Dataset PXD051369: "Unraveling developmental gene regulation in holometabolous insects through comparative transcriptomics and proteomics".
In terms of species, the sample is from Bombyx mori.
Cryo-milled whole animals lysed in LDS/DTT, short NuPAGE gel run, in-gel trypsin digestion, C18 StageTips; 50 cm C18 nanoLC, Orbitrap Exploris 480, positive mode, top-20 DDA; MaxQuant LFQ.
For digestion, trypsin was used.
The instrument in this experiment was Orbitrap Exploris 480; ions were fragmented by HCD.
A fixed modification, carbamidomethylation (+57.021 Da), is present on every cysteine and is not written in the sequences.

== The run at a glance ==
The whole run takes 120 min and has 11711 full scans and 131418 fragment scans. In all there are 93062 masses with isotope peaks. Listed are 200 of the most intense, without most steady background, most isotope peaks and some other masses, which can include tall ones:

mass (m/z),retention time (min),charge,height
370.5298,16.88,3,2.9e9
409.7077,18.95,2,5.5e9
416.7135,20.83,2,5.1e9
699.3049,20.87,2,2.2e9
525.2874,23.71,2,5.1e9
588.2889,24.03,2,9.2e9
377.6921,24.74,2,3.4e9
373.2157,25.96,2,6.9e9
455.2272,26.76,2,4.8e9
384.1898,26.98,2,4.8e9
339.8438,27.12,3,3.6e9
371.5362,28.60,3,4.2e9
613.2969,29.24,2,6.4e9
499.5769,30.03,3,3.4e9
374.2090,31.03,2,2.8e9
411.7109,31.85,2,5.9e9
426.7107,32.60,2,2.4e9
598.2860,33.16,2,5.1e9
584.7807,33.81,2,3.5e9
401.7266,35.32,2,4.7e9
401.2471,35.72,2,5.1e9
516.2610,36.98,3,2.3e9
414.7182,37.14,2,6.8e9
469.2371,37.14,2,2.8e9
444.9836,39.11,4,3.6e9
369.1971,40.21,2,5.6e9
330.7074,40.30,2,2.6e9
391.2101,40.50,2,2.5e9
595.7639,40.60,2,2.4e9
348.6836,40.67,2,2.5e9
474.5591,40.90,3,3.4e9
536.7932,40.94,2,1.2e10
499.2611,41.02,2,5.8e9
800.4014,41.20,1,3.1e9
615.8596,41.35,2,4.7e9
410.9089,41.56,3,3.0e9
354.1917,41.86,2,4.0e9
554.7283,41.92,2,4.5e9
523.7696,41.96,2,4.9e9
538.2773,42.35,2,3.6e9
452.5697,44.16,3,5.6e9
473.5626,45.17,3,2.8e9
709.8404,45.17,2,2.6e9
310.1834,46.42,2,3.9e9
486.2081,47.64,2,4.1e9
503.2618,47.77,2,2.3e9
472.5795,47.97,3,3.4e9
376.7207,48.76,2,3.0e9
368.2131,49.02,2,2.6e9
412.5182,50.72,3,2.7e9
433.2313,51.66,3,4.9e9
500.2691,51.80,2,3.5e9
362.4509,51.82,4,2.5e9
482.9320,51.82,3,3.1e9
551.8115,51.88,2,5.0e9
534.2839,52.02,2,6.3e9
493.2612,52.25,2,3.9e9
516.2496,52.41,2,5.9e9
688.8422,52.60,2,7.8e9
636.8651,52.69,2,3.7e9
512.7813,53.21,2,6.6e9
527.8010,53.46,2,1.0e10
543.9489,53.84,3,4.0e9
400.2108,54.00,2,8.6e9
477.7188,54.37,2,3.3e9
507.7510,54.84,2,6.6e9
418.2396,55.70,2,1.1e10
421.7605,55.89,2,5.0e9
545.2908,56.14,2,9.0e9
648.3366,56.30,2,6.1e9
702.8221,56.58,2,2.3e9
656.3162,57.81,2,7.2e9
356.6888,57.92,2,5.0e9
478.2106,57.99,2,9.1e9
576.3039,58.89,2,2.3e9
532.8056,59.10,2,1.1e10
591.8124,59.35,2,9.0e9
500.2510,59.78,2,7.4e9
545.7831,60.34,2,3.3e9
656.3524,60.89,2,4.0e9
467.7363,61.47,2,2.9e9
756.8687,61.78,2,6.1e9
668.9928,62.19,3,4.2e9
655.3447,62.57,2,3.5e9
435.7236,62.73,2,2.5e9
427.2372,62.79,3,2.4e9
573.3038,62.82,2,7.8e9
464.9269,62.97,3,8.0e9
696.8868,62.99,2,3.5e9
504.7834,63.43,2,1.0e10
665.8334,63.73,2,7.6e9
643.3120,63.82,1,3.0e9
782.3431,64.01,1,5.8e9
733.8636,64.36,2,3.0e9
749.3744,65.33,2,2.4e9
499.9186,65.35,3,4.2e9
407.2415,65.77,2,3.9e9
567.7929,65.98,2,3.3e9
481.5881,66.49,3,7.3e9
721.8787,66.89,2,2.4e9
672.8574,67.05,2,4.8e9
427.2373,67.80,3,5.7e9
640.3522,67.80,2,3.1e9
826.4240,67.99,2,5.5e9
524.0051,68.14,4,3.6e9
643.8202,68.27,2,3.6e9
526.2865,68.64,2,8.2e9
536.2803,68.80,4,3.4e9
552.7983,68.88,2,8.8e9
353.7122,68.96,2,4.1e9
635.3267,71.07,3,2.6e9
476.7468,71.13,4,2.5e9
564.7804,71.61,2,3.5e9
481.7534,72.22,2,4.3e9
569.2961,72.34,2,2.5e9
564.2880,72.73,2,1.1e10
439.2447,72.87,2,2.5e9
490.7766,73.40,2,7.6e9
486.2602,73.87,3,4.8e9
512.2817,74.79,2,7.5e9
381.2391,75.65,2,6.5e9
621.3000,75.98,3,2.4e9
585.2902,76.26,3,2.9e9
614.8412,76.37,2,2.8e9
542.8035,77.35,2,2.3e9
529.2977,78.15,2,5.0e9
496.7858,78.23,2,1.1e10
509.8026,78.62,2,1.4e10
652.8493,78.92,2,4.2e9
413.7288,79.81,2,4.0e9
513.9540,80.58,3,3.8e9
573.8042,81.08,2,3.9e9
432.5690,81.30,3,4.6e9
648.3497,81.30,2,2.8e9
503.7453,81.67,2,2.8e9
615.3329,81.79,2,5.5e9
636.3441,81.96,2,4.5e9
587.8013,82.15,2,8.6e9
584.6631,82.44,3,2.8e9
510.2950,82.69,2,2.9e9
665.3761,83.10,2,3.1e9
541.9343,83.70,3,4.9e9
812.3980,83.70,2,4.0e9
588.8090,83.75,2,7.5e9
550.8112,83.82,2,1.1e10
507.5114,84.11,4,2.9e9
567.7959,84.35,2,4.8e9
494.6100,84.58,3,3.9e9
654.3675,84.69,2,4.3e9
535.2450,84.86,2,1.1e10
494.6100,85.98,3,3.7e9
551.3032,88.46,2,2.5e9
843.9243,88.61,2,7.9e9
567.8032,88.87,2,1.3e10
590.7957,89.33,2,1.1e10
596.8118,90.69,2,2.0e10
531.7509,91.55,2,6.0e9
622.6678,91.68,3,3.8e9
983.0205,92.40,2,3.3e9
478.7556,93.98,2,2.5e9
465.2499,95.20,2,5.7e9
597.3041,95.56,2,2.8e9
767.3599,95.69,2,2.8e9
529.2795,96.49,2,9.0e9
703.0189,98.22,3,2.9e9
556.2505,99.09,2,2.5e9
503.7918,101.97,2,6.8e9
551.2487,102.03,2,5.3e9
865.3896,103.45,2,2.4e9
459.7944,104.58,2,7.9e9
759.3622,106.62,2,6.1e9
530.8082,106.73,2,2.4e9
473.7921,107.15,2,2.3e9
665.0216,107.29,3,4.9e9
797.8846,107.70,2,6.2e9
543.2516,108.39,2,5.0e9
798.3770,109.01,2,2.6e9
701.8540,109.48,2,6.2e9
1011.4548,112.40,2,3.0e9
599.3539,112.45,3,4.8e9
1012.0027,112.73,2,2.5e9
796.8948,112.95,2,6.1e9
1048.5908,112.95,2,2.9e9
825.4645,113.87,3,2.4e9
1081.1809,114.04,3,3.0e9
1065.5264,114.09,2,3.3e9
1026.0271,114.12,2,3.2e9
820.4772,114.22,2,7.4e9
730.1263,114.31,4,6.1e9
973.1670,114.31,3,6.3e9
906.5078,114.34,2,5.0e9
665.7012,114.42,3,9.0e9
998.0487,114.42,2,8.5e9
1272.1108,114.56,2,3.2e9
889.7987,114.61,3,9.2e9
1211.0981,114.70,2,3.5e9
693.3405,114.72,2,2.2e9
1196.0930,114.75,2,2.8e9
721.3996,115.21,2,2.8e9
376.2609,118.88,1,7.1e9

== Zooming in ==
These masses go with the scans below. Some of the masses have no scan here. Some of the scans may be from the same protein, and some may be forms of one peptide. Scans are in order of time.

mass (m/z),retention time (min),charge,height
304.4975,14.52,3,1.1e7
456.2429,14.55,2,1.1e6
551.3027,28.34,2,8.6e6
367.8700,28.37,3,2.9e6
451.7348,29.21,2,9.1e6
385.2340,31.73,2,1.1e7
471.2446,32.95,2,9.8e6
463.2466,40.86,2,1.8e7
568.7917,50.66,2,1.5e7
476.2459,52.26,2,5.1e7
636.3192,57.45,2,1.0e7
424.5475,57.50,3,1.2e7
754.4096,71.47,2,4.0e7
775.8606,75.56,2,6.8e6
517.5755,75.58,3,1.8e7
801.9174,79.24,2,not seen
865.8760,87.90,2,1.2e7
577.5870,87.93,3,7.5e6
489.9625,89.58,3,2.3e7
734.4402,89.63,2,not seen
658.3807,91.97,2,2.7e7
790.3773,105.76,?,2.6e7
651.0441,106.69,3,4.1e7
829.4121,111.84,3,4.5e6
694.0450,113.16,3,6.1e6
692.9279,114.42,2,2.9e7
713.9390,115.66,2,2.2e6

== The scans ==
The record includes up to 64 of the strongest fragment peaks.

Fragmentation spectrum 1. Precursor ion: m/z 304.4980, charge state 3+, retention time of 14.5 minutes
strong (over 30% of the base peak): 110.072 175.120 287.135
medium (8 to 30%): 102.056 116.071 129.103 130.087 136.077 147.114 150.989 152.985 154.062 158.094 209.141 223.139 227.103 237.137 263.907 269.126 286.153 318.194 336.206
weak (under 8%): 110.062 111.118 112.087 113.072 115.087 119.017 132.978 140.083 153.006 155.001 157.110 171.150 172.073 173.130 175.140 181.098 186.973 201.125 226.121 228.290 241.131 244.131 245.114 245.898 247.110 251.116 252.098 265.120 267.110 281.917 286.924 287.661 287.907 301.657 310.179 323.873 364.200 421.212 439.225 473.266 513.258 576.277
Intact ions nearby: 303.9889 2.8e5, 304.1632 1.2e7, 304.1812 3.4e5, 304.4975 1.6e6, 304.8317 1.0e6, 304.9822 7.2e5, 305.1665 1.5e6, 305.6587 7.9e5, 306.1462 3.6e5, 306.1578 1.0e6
Peaks accounted for: 147.114 [y1+]; 310.179 [y2+]; 439.225 [y3+]; 576.277 [y4+]; 237.137 [b2+]; 336.206 [b3+]; 473.266 [b4+]; 301.657 [b5++]; 129.103 [y1-H2O+]; 130.087 [y1-NH3+]; 421.212 [y3-H2O+]; 318.194 [b3-H2O+]; 209.141 [a2+]; 102.056 [imm(E)]; 110.072 [imm(H)]; 136.077 [imm(Y)]
Possible peptides:
1. HVVHEYK (confident, 99%)
Source protein: Isocitrate dehydrogenase [NADP] (692823, Q2F681)

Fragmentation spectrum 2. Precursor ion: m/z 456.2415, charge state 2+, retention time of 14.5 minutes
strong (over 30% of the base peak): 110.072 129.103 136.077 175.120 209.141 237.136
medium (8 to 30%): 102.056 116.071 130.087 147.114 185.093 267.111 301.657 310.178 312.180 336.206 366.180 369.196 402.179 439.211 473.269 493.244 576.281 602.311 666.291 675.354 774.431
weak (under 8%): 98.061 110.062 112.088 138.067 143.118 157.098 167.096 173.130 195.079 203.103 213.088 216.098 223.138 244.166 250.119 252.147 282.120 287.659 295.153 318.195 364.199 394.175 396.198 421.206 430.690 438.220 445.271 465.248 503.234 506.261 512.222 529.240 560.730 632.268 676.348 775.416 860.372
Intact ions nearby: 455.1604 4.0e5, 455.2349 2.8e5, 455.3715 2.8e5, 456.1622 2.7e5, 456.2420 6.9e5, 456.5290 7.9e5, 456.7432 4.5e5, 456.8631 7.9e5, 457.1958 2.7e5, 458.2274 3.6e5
Same neutral mass as scan 1, at another charge and at about the same time. The peaks in common include that scan's b2+, b3+, b4+, b5++, y1+, y2+ and y4+.
Peaks accounted for: 147.114 [y1+]; 310.178 [y2+]; 576.281 [y4+]; 675.354 [y5+]; 774.431 [y6+]; 237.136 [b2+]; 336.206 [b3+]; 473.269 [b4+]; 602.311 [b5+]; 301.657 [b5++]; 129.103 [y1-H2O+]; 130.087 [y1-NH3+]; 421.206 [y3-H2O+]; 318.195 [b3-H2O+]; 209.141 [a2+]; 445.271 [a4+]; 267.111 [int. HE]; 366.180 [int. VHE]; 465.248 [int. VVHE]; 529.240 [int. VHEY]; 102.056 [imm(E)]; 110.072 [imm(H)]; 136.077 [imm(Y)]
Possible peptides:
1. HVVHEYK (confident, 99%)
Source protein: Isocitrate dehydrogenase [NADP] (692823, Q2F681)

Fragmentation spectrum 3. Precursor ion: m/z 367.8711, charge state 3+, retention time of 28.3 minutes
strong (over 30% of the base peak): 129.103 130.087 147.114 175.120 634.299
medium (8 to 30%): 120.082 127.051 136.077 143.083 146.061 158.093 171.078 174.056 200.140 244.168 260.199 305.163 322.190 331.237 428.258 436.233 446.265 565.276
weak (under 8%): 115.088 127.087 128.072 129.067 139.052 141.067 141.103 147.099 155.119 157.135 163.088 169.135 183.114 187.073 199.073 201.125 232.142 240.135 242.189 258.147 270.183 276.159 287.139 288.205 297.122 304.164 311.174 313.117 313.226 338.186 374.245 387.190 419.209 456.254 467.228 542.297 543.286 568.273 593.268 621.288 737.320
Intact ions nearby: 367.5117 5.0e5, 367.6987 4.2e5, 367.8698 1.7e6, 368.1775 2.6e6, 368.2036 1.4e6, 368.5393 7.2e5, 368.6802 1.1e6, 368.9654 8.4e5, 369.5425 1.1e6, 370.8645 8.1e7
Peaks accounted for: 147.114 [y1+]; 260.199 [y2+]; 331.237 [y3+]; 446.265 [y4+]; 200.140 [b2+]; 313.226 [b3+]; 428.258 [b4+]; 542.297 [b5+]; 129.103 [y1-H2O+]; 130.087 [y1-NH3+]; 242.189 [y2-H2O+]; 543.286 [y5-NH3+]; 183.114 [b2-NH3+]
Possible peptides:
1. AKLDNNDALK (confident, 99%)
Source protein: Isocitrate dehydrogenase [NADP] (692823, Q2F681)

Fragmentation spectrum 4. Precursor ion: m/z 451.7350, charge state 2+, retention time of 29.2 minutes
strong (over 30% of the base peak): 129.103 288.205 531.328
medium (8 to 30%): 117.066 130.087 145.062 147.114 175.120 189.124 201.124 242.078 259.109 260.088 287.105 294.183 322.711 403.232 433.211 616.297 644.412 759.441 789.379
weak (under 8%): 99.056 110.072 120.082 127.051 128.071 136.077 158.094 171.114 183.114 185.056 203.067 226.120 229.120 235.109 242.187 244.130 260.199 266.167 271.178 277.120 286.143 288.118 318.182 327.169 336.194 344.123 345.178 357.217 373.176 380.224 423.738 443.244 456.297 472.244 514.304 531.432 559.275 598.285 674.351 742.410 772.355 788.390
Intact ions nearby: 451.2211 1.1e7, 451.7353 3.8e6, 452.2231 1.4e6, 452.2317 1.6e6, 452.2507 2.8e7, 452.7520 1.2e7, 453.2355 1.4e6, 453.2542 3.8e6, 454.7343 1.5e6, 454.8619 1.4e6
Relative to scan 3, the neutral mass is about 199.14 Da lighter. Shared peaks include scan 3's y1+ and y2+. Shifted by that mass: that scan's b4+ to 229.120 (b2+ here).
Peaks accounted for: 147.114 [y1+]; 260.199 [y2+]; 674.351 [y6+]; 789.379 [y7+]; 229.120 [b2+]; 129.103 [y1-H2O+]; 130.087 [y1-NH3+]; 242.187 [y2-H2O+]; 772.355 [y7-NH3+]; 201.124 [a2+]
Possible peptides:
1. LDNNDALK (probable, 90%)
Source protein: Isocitrate dehydrogenase [NADP] (692823, Q2F681)
Probably co-isolated: GSDIKDIR [z=2] - 145.062 [b2+]; 175.120 [y1+]; 260.088 [b3+]; 288.205 [y2+]; 373.176 [b4+]; 403.232 [y3+]; 531.328 [y4+]; 616.297 [b6+]; 644.412 [y5+]; 759.441 [y6+]

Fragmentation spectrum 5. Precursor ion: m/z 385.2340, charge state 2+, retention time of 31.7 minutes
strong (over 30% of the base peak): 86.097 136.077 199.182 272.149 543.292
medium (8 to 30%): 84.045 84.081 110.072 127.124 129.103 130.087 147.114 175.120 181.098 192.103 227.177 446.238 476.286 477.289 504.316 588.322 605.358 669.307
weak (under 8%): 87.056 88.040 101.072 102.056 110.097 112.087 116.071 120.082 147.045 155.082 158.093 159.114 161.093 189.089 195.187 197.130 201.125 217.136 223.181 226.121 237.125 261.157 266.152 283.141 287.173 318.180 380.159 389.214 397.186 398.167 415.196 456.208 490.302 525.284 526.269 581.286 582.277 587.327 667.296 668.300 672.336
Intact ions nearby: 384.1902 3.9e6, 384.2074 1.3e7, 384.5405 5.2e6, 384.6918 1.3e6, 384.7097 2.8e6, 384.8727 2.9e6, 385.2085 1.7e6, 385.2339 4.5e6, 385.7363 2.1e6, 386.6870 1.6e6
Peaks accounted for: 147.114 [y1+]; 261.157 [y2+]; 318.180 [y3+]; 389.214 [y4+]; 446.238 [y5+]; 543.292 [y6+]; 272.149 [y6++]; 227.177 [b2+]; 129.103 [y1-H2O+]; 130.087 [y1-NH3+]; 526.269 [y6-NH3+]; 199.182 [a2+]; 226.121 [int. PGA]; 283.141 [int. PGAG]; 397.186 [int. PGAGN]; 84.081 [imm(K-NH3)]; 86.097 [imm(L/I)]; 87.056 [imm(N)]
Possible peptides:
1. ILPGAGNK (confident, 99%)
Source protein: Inositol polyphosphate 1-phosphatase (101745603, A0A8R2AFX3)

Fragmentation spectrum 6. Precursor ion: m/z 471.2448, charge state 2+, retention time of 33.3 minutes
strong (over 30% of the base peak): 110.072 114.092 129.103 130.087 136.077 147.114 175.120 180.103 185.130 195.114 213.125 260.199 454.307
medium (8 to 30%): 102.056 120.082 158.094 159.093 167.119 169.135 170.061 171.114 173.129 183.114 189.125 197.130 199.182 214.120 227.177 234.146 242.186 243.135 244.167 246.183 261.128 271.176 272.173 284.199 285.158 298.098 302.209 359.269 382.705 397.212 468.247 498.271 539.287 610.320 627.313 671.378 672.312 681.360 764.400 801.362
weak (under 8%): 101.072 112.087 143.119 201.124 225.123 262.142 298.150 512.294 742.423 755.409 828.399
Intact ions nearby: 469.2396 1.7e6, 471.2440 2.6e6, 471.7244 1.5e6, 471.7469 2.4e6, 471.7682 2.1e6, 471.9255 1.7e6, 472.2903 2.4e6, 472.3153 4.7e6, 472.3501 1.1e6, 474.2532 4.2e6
Peaks accounted for: 147.114 [y1+]; 234.146 [y2+]; 397.212 [y3+]; 468.247 [y4+]; 539.287 [y5+]; 610.320 [y6+]; 681.360 [y7+]; 828.399 [y8+]; 261.128 [b2+]; 129.103 [y1-H2O+]; 130.087 [y1-NH3+]; 764.400 [y8-CH4SO+]; 197.130 [b2-CH4SO+]; 136.077 [imm(Y)]
Possible peptides:
1. IM(ox)AAAAYSK (confident, 99%)
Source protein: Inositol polyphosphate 1-phosphatase (101745603, A0A8R2AFX3)

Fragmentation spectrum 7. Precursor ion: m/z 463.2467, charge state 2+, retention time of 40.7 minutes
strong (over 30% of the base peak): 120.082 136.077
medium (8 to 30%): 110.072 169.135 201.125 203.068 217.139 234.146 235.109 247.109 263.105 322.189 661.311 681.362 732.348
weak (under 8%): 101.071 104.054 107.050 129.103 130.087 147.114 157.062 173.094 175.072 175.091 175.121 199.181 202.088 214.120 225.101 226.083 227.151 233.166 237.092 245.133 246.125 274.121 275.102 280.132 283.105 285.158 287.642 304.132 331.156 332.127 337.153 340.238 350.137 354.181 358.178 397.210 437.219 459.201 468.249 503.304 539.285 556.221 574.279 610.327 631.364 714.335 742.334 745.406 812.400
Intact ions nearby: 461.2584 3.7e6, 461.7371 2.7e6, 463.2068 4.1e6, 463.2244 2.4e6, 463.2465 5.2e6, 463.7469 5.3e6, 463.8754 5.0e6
Against scan 6, the neutral mass is about 16.00 Da lighter. Recurring here: scan 6's y1+, y2+, y3+, y4+, y5+, y6+ and y7+. Shifted by that mass: scan 6's b2+ to 245.133, y8+ to 812.400.
Peaks accounted for: 147.114 [y1+]; 234.146 [y2+]; 397.210 [y3+]; 468.249 [y4+]; 539.285 [y5+]; 610.327 [y6+]; 681.362 [y7+]; 812.400 [y8+]; 245.133 [b2+]; 129.103 [y1-H2O+]; 130.087 [y1-NH3+]; 217.139 [a2+]; 214.120 [int. AAA]; 274.121 [int. MAA]; 285.158 [int. AAAA]; 104.054 [imm(M)]; 136.077 [imm(Y)]
Possible peptides:
1. IMAAAAYSK (confident, 99%)
Source protein: Inositol polyphosphate 1-phosphatase (101745603, A0A8R2AFX3)

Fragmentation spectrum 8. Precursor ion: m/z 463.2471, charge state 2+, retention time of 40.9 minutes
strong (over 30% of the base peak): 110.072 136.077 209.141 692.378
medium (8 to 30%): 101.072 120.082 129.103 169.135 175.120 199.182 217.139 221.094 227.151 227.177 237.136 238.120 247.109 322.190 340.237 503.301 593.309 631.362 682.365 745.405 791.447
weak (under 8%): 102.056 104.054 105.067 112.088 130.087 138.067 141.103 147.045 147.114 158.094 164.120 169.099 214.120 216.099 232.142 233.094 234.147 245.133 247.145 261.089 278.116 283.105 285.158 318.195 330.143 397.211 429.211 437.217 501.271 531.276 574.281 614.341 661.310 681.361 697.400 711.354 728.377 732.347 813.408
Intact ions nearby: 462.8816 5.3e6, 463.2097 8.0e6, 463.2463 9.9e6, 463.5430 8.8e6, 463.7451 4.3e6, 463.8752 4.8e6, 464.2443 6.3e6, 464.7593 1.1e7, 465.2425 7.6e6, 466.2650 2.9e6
The same precursor as scan 7 and at about the same time. The peaks in common include scan 7's b2+, y1+, y2+, y3+ and y7+.
Peaks accounted for: 147.114 [y1+]; 234.147 [y2+]; 397.211 [y3+]; 681.361 [y7+]; 245.133 [b2+]; 129.103 [y1-H2O+]; 130.087 [y1-NH3+]; 217.139 [a2+]; 214.120 [int. AAA]; 285.158 [int. AAAA]; 104.054 [imm(M)]; 136.077 [imm(Y)]
Possible peptides:
1. IMAAAAYSK (probable, 95%)
Source protein: Inositol polyphosphate 1-phosphatase (101745603, A0A8R2AFX3)

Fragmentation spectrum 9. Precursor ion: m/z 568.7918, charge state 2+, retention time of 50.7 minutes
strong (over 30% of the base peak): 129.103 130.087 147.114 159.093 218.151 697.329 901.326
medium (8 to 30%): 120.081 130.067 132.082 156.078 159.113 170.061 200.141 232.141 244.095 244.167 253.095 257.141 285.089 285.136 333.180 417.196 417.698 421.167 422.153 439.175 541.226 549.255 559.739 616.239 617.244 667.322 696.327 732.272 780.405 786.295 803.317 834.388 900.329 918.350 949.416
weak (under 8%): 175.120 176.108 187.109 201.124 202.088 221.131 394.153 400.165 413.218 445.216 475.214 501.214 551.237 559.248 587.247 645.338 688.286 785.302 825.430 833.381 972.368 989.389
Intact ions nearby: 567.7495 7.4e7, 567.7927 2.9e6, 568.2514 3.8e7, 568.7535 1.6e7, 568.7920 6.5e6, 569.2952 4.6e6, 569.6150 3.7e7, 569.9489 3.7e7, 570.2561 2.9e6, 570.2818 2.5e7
Peaks accounted for: 175.120 [y1+]; 667.322 [y5+]; 780.405 [y6+]; 244.095 [b3+]
Possible peptides:
1. GGEILTYNNR (possible, 55%)
Source protein: Inositol polyphosphate 1-phosphatase (101745603, A0A8R2AFX3), if the peptide is right

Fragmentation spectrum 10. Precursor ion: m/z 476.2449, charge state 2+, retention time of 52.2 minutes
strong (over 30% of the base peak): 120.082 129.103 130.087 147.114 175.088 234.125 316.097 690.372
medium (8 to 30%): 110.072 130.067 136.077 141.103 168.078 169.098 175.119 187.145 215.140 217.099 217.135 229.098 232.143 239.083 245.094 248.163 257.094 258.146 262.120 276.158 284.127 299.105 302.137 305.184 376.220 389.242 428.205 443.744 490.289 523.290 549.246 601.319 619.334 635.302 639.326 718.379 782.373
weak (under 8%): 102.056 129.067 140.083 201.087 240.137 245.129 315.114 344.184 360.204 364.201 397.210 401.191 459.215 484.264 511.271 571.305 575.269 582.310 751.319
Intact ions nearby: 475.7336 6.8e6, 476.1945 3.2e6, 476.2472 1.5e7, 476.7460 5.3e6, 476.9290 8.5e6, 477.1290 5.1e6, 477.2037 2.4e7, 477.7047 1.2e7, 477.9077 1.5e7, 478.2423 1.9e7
Peaks accounted for: 147.114 [y1+]; 276.158 [y2+]; 389.242 [y3+]; 490.289 [y4+]; 619.334 [y5+]; 690.372 [y6+]; 262.120 [b2+]; 129.103 [y1-H2O+]; 130.087 [y1-NH3+]; 258.146 [y2-H2O+]; 601.319 [y5-H2O+]; 245.094 [b2-NH3+]; 234.125 [a2+]; 187.145 [int. TL-CO]; 201.087 [int. AE]; 215.140 [int. TL]; 284.127 [int. AET-H2O]; 302.137 [int. AET]; 344.184 [int. ETL]; 102.056 [imm(E)]; 120.082 [imm(F)]
Possible peptides:
1. NFAETLEK (confident, 99%)
Source protein: Isocitrate dehydrogenase [NADP] (692823, Q2F681)

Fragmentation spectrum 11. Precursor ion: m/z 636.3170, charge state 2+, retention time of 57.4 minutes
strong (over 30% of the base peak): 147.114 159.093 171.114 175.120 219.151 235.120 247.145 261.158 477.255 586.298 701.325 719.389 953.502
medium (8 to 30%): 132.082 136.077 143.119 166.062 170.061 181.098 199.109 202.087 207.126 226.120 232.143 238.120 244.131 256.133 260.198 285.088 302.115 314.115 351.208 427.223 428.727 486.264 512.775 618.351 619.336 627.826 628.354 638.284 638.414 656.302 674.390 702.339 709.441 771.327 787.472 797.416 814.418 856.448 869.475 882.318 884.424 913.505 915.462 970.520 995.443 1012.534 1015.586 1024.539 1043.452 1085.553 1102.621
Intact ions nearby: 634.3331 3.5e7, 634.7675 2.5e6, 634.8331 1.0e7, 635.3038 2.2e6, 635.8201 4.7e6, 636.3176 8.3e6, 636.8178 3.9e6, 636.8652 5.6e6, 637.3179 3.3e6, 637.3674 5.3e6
Peaks accounted for: 147.114 [y1+]; 260.198 [y2+]; 709.441 [y7+]; 869.475 [y8+]; 970.520 [y9+]; 1085.553 [y10+]; 302.115 [b2+]; 953.502 [y9-NH3+]; 477.255 [y9-NH3++]; 159.093 [imm(W)]
Possible peptides:
1. WDTCAGHAILK (confident, 99%)
Source protein: Inositol polyphosphate 1-phosphatase (101745603, A0A8R2AFX3)

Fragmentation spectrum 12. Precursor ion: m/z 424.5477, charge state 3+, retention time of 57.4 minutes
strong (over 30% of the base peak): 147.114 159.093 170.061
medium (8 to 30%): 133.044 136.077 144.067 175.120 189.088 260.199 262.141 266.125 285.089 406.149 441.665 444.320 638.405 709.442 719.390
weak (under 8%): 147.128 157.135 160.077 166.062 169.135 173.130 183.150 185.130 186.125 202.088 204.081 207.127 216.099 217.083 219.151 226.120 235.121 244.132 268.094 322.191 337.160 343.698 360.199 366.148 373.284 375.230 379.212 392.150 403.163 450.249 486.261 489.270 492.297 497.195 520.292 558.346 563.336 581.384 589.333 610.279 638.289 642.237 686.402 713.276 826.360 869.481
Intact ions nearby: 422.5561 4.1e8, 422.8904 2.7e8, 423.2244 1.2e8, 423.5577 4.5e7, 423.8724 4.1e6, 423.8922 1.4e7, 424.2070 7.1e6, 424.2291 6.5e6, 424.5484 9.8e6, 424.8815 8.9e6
Same neutral mass as scan 11, at another charge and at about the same time. The peaks in common include scan 11's y1+, y2+, y7+ and y8+.
Peaks accounted for: 147.114 [y1+]; 260.199 [y2+]; 373.284 [y3+]; 444.320 [y4+]; 581.384 [y5+]; 638.405 [y6+]; 709.442 [y7+]; 869.481 [y8+]; 403.163 [b3+]; 266.125 [int. AGH]; 322.191 [int. HAI]; 379.212 [int. GHAI]; 133.044 [imm(C(cam))]; 159.093 [imm(W)]
Possible peptides:
1. WDTCAGHAILK (confident, 99%)
Source protein: Inositol polyphosphate 1-phosphatase (101745603, A0A8R2AFX3)

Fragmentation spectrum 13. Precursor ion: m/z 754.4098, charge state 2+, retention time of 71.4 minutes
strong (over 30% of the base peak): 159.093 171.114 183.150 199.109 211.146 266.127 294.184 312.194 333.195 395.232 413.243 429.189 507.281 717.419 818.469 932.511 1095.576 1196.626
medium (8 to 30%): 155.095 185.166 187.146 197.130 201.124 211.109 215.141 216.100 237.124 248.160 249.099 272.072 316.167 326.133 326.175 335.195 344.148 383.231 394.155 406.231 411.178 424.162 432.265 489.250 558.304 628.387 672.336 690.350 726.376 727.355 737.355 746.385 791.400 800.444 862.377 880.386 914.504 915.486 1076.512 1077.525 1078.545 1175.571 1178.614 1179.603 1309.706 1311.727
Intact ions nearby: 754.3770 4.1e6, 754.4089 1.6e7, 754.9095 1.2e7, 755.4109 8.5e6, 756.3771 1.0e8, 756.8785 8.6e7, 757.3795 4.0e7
Peaks accounted for: 248.160 [y2+]; 335.195 [y3+]; 406.231 [y4+]; 507.281 [y5+]; 717.419 [y7+]; 818.469 [y8+]; 932.511 [y9+]; 1095.576 [y10+]; 1196.626 [y11+]; 1309.706 [y12+]; 199.109 [b2+]; 312.194 [b3+]; 413.243 [b4+]; 690.350 [b6+]; 791.400 [b7+]; 914.504 [y9-H2O+]; 915.486 [y9-NH3+]; 1078.545 [y10-NH3+]; 1178.614 [y11-H2O+]; 1179.603 [y11-NH3+]; 294.184 [b3-H2O+]; 395.232 [b4-H2O+]; 672.336 [b6-H2O+]; 171.114 [a2+]; 183.150 [int. PI-CO]; 187.146 [int. IT-CO]; 197.130 [int. IT-H2O]; 211.146 [int. PI]; 215.141 [int. IT]; 216.100 [int. NT]; 383.231 [int. PLTA]
Possible peptides:
1. TPITYNTPLTASTK (confident, 99%)
Source protein: Inositol polyphosphate 1-phosphatase (101745603, A0A8R2AFX3)

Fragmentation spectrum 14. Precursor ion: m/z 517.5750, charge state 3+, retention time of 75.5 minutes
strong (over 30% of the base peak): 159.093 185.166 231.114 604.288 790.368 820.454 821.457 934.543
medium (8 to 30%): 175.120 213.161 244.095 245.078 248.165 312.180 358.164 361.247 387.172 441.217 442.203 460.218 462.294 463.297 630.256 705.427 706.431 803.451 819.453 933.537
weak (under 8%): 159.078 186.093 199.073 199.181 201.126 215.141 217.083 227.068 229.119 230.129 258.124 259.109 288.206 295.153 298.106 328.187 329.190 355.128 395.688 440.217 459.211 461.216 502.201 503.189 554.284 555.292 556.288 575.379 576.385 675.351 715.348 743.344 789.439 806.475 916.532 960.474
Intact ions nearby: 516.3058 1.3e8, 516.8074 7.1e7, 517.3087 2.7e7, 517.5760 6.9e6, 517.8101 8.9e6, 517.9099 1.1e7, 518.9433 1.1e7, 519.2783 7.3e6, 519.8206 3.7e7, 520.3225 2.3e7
Peaks accounted for: 175.120 [y1+]; 312.180 [y2+]; 604.288 [y4+]; 790.368 [y5+]; 395.688 [y5++]; 960.474 [y7+]; 295.153 [y2-NH3+]; 258.124 [b2-H2O+]; 259.109 [b2-NH3+]; 387.172 [b3-H2O+]; 502.201 [b4-H2O+]; 630.256 [b6-H2O+]; 743.344 [b7-H2O+]; 244.095 [int. DAG]; 159.093 [imm(W)]
Possible peptides:
1. QFEDAGIWYEHR (confident, 99%)
Source protein: Isocitrate dehydrogenase [NADP] (692823, Q2F681)
Probably co-isolated: VLDELTLTK [z=2] - 213.161 [b2+]; 328.187 [b3+]; 361.247 [y3+]; 462.294 [y4+]; 575.379 [y5+]; 819.453 [y7+]

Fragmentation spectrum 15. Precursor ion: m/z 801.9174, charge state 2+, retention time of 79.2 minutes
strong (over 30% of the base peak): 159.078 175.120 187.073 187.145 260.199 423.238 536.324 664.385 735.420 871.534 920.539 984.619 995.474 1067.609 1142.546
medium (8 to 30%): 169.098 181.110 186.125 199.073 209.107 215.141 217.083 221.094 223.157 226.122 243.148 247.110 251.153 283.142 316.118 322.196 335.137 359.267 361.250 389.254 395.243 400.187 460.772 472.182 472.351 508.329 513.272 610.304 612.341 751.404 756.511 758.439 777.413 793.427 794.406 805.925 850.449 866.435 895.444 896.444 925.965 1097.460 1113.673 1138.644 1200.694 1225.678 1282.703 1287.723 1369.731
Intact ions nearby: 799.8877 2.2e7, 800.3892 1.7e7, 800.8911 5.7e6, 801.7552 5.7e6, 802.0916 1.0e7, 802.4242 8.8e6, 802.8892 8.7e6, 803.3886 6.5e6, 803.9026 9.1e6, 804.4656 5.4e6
Peaks accounted for: 260.199 [y2+]; 359.267 [y3+]; 472.351 [y4+]; 756.511 [y7+]; 871.534 [y8+]; 984.619 [y9+]; 1113.673 [y10+]; 1200.694 [y11+]; 1287.723 [y12+]; 187.073 [b2+]; 316.118 [b3+]; 159.078 [a2+]; 400.187 [int. N(deam)GQV]
Possible peptides:
1. GEESSEIN(deam)GQVIVLK (confident, 99%)
Source protein: Inositol polyphosphate 1-phosphatase (101745603, A0A8R2AFX3)

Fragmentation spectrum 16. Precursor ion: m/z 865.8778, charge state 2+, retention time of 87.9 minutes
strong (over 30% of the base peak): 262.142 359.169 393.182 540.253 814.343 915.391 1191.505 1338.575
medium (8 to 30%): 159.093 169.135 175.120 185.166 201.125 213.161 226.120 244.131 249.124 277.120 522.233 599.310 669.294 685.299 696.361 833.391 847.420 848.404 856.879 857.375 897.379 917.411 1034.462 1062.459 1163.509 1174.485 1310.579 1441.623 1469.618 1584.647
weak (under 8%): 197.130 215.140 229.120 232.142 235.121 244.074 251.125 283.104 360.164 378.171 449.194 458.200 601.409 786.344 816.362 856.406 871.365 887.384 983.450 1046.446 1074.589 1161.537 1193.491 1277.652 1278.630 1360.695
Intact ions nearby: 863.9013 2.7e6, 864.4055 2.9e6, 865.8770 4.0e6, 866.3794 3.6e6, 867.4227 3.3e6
Peaks accounted for: 262.142 [y2+]; 393.182 [y3+]; 540.253 [y4+]; 669.294 [y5+]; 816.362 [y6+]; 917.411 [y7+]; 359.169 [b3+]; 522.233 [b4+]; 685.299 [b5+]; 814.343 [b6+]; 915.391 [b7+]; 458.200 [b7++]; 1062.459 [b8+]; 1191.505 [b9+]; 1338.575 [b10+]; 1469.618 [b11+]; 1584.647 [b12+]; 244.131 [y2-H2O+]; 897.379 [b7-H2O+]; 449.194 [b7-H2O++]; 1174.485 [b9-NH3+]; 786.344 [a6+]; 1034.462 [a8+]; 1163.509 [a9+]; 1310.579 [a10+]; 1441.623 [a11+]; 856.879 [precursor-H2O++]; 249.124 [int. TF]; 277.120 [int. FE]; 378.171 [int. ETF]; 857.375 [precursor-H2O++ isotope]
Possible peptides:
1. RSDYYETFEFMDK (confident, 99%)
Source protein: Isocitrate dehydrogenase [NADP] (692823, Q2F681)

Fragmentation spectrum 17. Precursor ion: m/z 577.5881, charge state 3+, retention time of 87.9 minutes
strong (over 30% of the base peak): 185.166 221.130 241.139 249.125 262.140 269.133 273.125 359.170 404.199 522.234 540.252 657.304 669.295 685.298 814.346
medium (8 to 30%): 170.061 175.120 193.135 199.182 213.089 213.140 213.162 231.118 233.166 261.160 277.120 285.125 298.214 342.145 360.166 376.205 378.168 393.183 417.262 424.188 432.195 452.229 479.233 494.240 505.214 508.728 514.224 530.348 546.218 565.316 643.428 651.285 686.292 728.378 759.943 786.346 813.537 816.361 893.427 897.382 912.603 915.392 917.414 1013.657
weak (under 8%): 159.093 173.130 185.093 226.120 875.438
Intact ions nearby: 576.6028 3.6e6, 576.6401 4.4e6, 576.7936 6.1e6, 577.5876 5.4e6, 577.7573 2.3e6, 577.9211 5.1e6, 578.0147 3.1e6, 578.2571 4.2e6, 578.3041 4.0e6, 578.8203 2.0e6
Same neutral mass as scan 16, in a different charge state and at about the same time. Recurring here: scan 16's b6+, b7+, y2+, y3+, y4+, y5+, y6+ and y7+.
Peaks accounted for: 262.140 [y2+]; 393.183 [y3+]; 540.252 [y4+]; 669.295 [y5+]; 816.361 [y6+]; 917.414 [y7+]; 359.170 [b3+]; 522.234 [b4+]; 685.298 [b5+]; 814.346 [b6+]; 915.392 [b7+]; 651.285 [y5-H2O+]; 342.145 [b3-NH3+]; 897.382 [b7-H2O+]; 494.240 [a4+]; 657.304 [a5+]; 786.346 [a6+]; 378.168 [int. ETF]; 424.188 [int. FEF]
Possible peptides:
1. RSDYYETFEFMDK (confident, 99%)
Source protein: Isocitrate dehydrogenase [NADP] (692823, Q2F681)

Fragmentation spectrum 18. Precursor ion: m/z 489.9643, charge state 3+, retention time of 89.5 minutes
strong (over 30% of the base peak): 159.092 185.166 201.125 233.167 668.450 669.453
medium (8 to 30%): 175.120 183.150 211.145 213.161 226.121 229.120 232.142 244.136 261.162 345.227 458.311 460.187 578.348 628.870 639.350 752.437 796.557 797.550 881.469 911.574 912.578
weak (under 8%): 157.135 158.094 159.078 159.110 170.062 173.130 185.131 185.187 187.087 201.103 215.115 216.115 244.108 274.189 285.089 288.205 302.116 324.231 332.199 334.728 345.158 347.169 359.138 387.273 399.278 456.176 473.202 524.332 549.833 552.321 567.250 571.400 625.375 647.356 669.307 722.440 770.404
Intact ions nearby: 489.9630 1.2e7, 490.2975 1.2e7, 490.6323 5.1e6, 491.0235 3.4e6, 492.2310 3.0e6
Peaks accounted for: 175.120 [y1+]; 232.142 [y2+]; 345.227 [y3+]; 458.311 [y4+]; 571.400 [y5+]; 668.450 [y6+]; 334.728 [y6++]; 911.574 [y8+]; 213.161 [b2+]; 158.094 [y1-NH3+]; 215.115 [y2-NH3+]; 185.166 [a2+]; 159.078 [int. TG]; 173.130 [int. VT-CO]; 183.150 [int. PI-CO]; 201.125 [int. VT]; 211.145 [int. PI]; 216.115 [int. GW-CO]; 244.108 [int. GW]; 302.116 [int. WD]; 324.231 [int. PII]; 345.158 [int. TGW]; 359.138 [int. GWD]; 460.187 [int. TGWD]; 159.092 [imm(W)]
Possible peptides:
1. LVTGWDKPIIIGR (confident, 99%)
Source protein: Isocitrate dehydrogenase [NADP] (692823, Q2F681)

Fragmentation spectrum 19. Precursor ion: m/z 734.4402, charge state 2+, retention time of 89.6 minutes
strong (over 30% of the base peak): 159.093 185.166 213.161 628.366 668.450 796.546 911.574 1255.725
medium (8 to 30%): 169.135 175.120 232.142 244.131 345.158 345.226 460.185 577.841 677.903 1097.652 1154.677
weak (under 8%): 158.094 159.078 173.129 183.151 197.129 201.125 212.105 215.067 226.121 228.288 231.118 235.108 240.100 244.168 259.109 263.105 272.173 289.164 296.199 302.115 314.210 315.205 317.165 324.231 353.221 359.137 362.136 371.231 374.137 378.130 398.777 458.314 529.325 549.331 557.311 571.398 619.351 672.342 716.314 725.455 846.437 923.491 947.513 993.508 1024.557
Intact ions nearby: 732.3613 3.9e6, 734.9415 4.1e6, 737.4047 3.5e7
The same neutral mass as scan 18, in a different charge state and at about the same time. The peaks in common include that scan's b2+, y1+, y2+, y3+, y4+, y5+, y6+ and y8+.
Peaks accounted for: 175.120 [y1+]; 232.142 [y2+]; 345.226 [y3+]; 458.314 [y4+]; 571.398 [y5+]; 668.450 [y6+]; 796.546 [y7+]; 398.777 [y7++]; 911.574 [y8+]; 1097.652 [y9+]; 549.331 [y9++]; 1154.677 [y10+]; 577.841 [y10++]; 1255.725 [y11+]; 628.366 [y11++]; 677.903 [y12++]; 213.161 [b2+]; 314.210 [b3+]; 371.231 [b4+]; 557.311 [b5+]; 672.342 [b6+]; 158.094 [y1-NH3+]; 296.199 [b3-H2O+]; 353.221 [b4-H2O+]; 185.166 [a2+]; 159.078 [int. TG]; 173.129 [int. VT-CO]; 201.125 [int. VT]; 244.131 [int. DK]; 302.115 [int. WD]; 324.231 [int. PII]; 345.158 [int. TGW]; 359.137 [int. GWD]; 460.185 [int. TGWD]; 159.093 [imm(W)]
Possible peptides:
1. LVTGWDKPIIIGR (confident, 99%)
Source protein: Isocitrate dehydrogenase [NADP] (692823, Q2F681)

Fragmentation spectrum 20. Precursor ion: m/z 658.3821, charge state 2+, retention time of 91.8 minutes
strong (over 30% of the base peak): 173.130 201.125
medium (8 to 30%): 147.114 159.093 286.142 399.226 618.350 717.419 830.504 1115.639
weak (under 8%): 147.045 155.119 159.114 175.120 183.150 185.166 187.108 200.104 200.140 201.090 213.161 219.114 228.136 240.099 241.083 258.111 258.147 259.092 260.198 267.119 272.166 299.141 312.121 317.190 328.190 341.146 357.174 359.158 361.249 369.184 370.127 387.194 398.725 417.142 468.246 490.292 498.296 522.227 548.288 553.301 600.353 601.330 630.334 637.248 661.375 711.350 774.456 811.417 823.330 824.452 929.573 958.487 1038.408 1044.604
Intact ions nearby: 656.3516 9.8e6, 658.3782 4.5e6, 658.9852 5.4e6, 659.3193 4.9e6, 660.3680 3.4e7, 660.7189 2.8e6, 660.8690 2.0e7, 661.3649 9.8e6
Peaks accounted for: 147.114 [y1+]; 260.198 [y2+]; 361.249 [y3+]; 490.292 [y4+]; 618.350 [y5+]; 717.419 [y6+]; 830.504 [y7+]; 929.573 [y8+]; 1044.604 [y9+]; 1115.639 [y10+]; 201.125 [b2+]; 272.166 [b3+]; 387.194 [b4+]; 369.184 [b4-H2O+]; 468.246 [b5-H2O+]; 173.130 [a2+]; 185.166 [int. VL-CO]; 200.140 [int. VQ-CO]; 213.161 [int. VL]; 228.136 [int. VQ]; 240.099 [int. QE-H2O]; 258.111 [int. QE]; 286.142 [int. VAD]; 328.190 [int. DVL]; 341.146 [int. QET-H2O]; 359.158 [int. QET]; 399.226 [int. ADVL]
Possible peptides:
1. TVADVLVQETIK (confident, 99%)
Source protein: Inositol polyphosphate 1-phosphatase (101745603, A0A8R2AFX3)

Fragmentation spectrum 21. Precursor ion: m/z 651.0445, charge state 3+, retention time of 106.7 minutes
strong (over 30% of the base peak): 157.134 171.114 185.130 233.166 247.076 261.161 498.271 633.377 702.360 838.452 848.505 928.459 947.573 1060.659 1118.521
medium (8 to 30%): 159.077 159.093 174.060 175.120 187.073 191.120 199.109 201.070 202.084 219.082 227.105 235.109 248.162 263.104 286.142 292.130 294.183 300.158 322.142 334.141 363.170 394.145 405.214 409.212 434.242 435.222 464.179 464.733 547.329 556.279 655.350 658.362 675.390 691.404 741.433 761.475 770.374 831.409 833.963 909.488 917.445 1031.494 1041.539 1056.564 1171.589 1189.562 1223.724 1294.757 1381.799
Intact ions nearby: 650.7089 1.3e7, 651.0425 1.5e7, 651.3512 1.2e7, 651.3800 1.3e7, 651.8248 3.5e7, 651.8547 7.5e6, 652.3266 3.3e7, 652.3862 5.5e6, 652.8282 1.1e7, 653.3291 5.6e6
Peaks accounted for: 175.120 [y1+]; 633.377 [y5+]; 761.475 [y6+]; 848.505 [y7+]; 947.573 [y8+]; 1060.659 [y9+]; 1223.724 [y10+]; 1294.757 [y11+]; 1381.799 [y12+]; 691.404 [y12++]; 833.963 [y15++]; 171.114 [b2+]; 286.142 [int. GEV]; 300.158 [int. LGE]; 322.142 [int. SAY]
Possible peptides:
1. VALGEVSAYIVSKPTIFR via the M+1 peak (confident, 99%)
Source protein: Inositol polyphosphate 1-phosphatase (101745603, A0A8R2AFX3)

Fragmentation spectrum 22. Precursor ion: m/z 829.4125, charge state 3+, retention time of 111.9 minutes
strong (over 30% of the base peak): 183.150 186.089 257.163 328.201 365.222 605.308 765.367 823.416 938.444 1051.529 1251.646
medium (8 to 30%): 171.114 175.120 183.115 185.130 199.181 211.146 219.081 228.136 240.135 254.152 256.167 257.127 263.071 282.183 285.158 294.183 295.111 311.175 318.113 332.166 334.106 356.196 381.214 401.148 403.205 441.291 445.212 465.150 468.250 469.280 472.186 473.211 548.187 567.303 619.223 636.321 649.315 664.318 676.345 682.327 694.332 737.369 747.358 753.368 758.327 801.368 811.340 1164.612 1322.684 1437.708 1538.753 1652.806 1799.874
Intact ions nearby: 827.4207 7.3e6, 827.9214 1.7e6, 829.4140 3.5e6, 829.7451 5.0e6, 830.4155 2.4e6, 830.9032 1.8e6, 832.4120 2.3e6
Peaks accounted for: 294.183 [y2+]; 381.214 [y3+]; 468.250 [y4+]; 605.308 [y5+]; 676.345 [y6+]; 823.416 [y7+]; 938.444 [y8+]; 1051.529 [y9+]; 1164.612 [y10+]; 1251.646 [y11+]; 1322.684 [y12+]; 1437.708 [y13+]; 1538.753 [y14+]; 1652.806 [y15+]; 1799.874 [y16+]; 186.089 [b3+]; 285.158 [b4+]; 356.196 [b5+]; 469.280 [b6+]; 403.205 [y7-H2O++]; 257.163 [a4+]; 328.201 [a5+]; 228.136 [int. AGV]; 256.167 [int. ALA]; 332.166 [int. LAM(ox)]
Possible peptides:
1. GAGVALAM(ox)FNTDASIIDFAHSSFK (confident, 99%)
Source protein: Isocitrate dehydrogenase [NADP] (692823, Q2F681)

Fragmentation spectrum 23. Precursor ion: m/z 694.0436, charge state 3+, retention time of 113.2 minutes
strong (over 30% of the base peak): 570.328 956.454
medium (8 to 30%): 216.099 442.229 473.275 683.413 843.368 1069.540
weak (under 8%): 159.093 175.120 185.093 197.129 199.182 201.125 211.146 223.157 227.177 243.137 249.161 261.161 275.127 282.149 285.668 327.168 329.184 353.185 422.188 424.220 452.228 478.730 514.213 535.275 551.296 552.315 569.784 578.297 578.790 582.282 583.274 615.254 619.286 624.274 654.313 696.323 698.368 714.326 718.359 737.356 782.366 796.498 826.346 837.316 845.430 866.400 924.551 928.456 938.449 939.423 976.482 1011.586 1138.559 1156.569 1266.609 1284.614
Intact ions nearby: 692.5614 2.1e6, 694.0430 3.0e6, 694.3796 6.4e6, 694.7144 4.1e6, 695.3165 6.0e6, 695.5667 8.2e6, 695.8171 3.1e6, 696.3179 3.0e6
Peaks accounted for: 473.275 [y5+]; 570.328 [y6+]; 285.668 [y6++]; 683.413 [y7+]; 796.498 [y8+]; 924.551 [y9+]; 1011.586 [y10+]; 514.213 [b4+]; 615.254 [b5+]; 714.326 [b6+]; 843.368 [b7+]; 422.188 [b7++]; 956.454 [b8+]; 478.730 [b8++]; 1069.540 [b9+]; 535.275 [b9++]; 1156.569 [b10+]; 578.790 [b10++]; 201.125 [y2-NH3+]; 552.315 [y6-H2O+]; 826.346 [b7-NH3+]; 938.449 [b8-H2O+]; 939.423 [b8-NH3+]; 1138.559 [b10-H2O+]; 569.784 [b10-H2O++]; 1266.609 [b11-H2O+]; 928.456 [a8+]; 185.093 [int. PS]; 199.182 [int. LL-CO]; 211.146 [int. IP]; 216.099 [int. SQ]; 227.177 [int. LL]; 243.137 [int. EL]; 282.149 [int. PPS]; 327.168 [int. PSAA]; 329.184 [int. LSQ]; 353.185 [int. PPSA]; 424.220 [int. PPSAA]
Possible peptides:
1. NFDHTVELLSQLIPPSAAK (confident, 99%)
Source protein: Inositol polyphosphate 1-phosphatase (101745603, A0A8R2AFX3)

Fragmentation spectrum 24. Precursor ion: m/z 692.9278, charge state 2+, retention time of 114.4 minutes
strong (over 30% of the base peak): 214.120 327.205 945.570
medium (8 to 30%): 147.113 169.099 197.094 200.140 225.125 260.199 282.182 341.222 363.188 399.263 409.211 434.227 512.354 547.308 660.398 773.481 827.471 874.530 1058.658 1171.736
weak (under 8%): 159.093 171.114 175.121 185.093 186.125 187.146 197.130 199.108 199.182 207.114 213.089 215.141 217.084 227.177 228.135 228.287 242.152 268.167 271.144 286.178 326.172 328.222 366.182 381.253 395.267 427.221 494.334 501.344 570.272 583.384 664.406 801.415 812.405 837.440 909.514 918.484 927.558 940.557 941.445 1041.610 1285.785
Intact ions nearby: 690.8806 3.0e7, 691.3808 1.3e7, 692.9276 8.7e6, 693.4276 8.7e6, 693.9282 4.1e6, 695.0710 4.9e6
Peaks accounted for: 147.113 [y1+]; 363.188 [y3+]; 434.227 [y4+]; 547.308 [y5+]; 660.398 [y6+]; 773.481 [y7+]; 874.530 [y8+]; 945.570 [y9+]; 1058.658 [y10+]; 1171.736 [y11+]; 1285.785 [y12+]; 214.120 [b2+]; 327.205 [b3+]; 927.558 [y9-H2O+]; 197.094 [b2-NH3+]; 186.125 [a2+]; 187.146 [int. TL-CO]; 197.130 [int. TL-H2O]; 199.182 [int. LL-CO]; 200.140 [int. NL-CO]; 215.141 [int. TL]; 217.084 [int. SE]; 227.177 [int. LL]; 228.135 [int. NL]; 268.167 [int. LAT-H2O]; 286.178 [int. LAT]; 341.222 [int. NLL]; 399.263 [int. LLAT]
Possible peptides:
1. VNLLATLILASEK (confident, 99%)
Source protein: Inositol polyphosphate 1-phosphatase (101745603, A0A8R2AFX3)

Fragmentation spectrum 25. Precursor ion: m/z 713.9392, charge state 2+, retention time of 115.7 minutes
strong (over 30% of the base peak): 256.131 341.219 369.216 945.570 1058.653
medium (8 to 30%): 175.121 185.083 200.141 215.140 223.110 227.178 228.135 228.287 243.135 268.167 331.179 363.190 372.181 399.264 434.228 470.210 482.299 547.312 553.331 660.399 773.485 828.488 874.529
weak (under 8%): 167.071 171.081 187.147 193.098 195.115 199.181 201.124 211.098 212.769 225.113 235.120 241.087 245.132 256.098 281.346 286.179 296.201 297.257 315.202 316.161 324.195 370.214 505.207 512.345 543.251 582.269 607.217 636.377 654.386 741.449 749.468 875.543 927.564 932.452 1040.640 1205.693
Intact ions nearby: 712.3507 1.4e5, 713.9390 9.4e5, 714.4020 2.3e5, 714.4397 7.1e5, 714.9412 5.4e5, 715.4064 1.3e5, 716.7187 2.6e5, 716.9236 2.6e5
Relative to scan 24, the neutral mass is about 42.02 Da heavier. Recurring here: scan 24's y3+, y4+, y5+, y6+, y7+, y8+, y9+ and y10+.
Peaks accounted for: 363.190 [y3+]; 434.228 [y4+]; 547.312 [y5+]; 660.399 [y6+]; 773.485 [y7+]; 874.529 [y8+]; 945.570 [y9+]; 1058.653 [y10+]; 256.131 [b2+]; 369.216 [b3+]; 482.299 [b4+]; 654.386 [b6+]; 927.564 [y9-H2O+]; 1040.640 [y10-H2O+]; 636.377 [b6-H2O+]; 749.468 [b7-H2O+]; 228.135 [a2+]; 341.219 [a3+]; 187.147 [int. TL-CO]; 199.181 [int. LL-CO]; 215.140 [int. TL]; 227.178 [int. LL]; 268.167 [int. LAT-H2O]; 286.179 [int. LAT]; 399.264 [int. LLAT]
Possible peptides:
1. (ac)-VNLLATLILASEK (probable, 90%)
Source protein: Inositol polyphosphate 1-phosphatase (101745603, A0A8R2AFX3)

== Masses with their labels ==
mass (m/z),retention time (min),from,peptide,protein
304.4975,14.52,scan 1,HVVHEYK,Isocitrate dehydrogenase [NADP] (Q2F681)
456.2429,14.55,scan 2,HVVHEYK,Isocitrate dehydrogenase [NADP] (Q2F681)
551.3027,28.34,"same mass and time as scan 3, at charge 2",AKLDNNDALK,Isocitrate dehydrogenase [NADP] (Q2F681)
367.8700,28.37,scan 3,AKLDNNDALK,Isocitrate dehydrogenase [NADP] (Q2F681)
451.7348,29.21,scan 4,LDNNDALK,Isocitrate dehydrogenase [NADP] (Q2F681)
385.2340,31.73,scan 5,ILPGAGNK,Inositol polyphosphate 1-phosphatase (A0A8R2AFX3)
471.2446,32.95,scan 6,IM(ox)AAAAYSK,Inositol polyphosphate 1-phosphatase (A0A8R2AFX3)
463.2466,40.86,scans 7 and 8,IMAAAAYSK,Inositol polyphosphate 1-phosphatase (A0A8R2AFX3)
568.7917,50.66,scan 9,GGEILTYNNR (uncertain),"Inositol polyphosphate 1-phosphatase (A0A8R2AFX3), if the peptide is right"
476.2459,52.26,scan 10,NFAETLEK,Isocitrate dehydrogenase [NADP] (Q2F681)
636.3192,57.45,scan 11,WDTCAGHAILK,Inositol polyphosphate 1-phosphatase (A0A8R2AFX3)
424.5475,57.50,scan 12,WDTCAGHAILK,Inositol polyphosphate 1-phosphatase (A0A8R2AFX3)
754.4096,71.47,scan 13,TPITYNTPLTASTK,Inositol polyphosphate 1-phosphatase (A0A8R2AFX3)
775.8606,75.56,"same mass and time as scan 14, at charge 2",QFEDAGIWYEHR,Isocitrate dehydrogenase [NADP] (Q2F681)
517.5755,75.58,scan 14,QFEDAGIWYEHR,Isocitrate dehydrogenase [NADP] (Q2F681)
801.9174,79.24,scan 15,GEESSEIN(deam)GQVIVLK,Inositol polyphosphate 1-phosphatase (A0A8R2AFX3)
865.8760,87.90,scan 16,RSDYYETFEFMDK,Isocitrate dehydrogenase [NADP] (Q2F681)
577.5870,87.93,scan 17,RSDYYETFEFMDK,Isocitrate dehydrogenase [NADP] (Q2F681)
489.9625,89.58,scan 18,LVTGWDKPIIIGR,Isocitrate dehydrogenase [NADP] (Q2F681)
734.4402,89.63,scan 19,LVTGWDKPIIIGR,Isocitrate dehydrogenase [NADP] (Q2F681)
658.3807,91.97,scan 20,TVADVLVQETIK,Inositol polyphosphate 1-phosphatase (A0A8R2AFX3)
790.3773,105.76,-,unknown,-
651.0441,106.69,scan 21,VALGEVSAYIVSKPTIFR via the M+1 peak,Inositol polyphosphate 1-phosphatase (A0A8R2AFX3)
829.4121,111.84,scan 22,GAGVALAM(ox)FNTDASIIDFAHSSFK,Isocitrate dehydrogenase [NADP] (Q2F681)
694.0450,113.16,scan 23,NFDHTVELLSQLIPPSAAK,Inositol polyphosphate 1-phosphatase (A0A8R2AFX3)
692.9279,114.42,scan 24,VNLLATLILASEK,Inositol polyphosphate 1-phosphatase (A0A8R2AFX3)
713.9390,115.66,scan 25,(ac)-VNLLATLILASEK,Inositol polyphosphate 1-phosphatase (A0A8R2AFX3)

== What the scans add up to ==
- Scans 1, 2, 3, 4, 10, 14, 16, 17, 18, 19 and 22: 8 peptides of Isocitrate dehydrogenase [NADP] (692823, Q2F681). These scans cover residues 119-131, 165-195, 235-246, 341-358 and 385-397 of its 408 residues.
- Scans 5, 6, 7, 8, 11, 12, 13, 15, 20, 21, 23, 24 and 25: 9 peptides of Inositol polyphosphate 1-phosphatase (101745603, A0A8R2AFX3). These scans cover residues 2-14, 51-62, 78-120, 251-258, 262-290 and 303-316 of its 342 residues. Scan 9 may belong here too.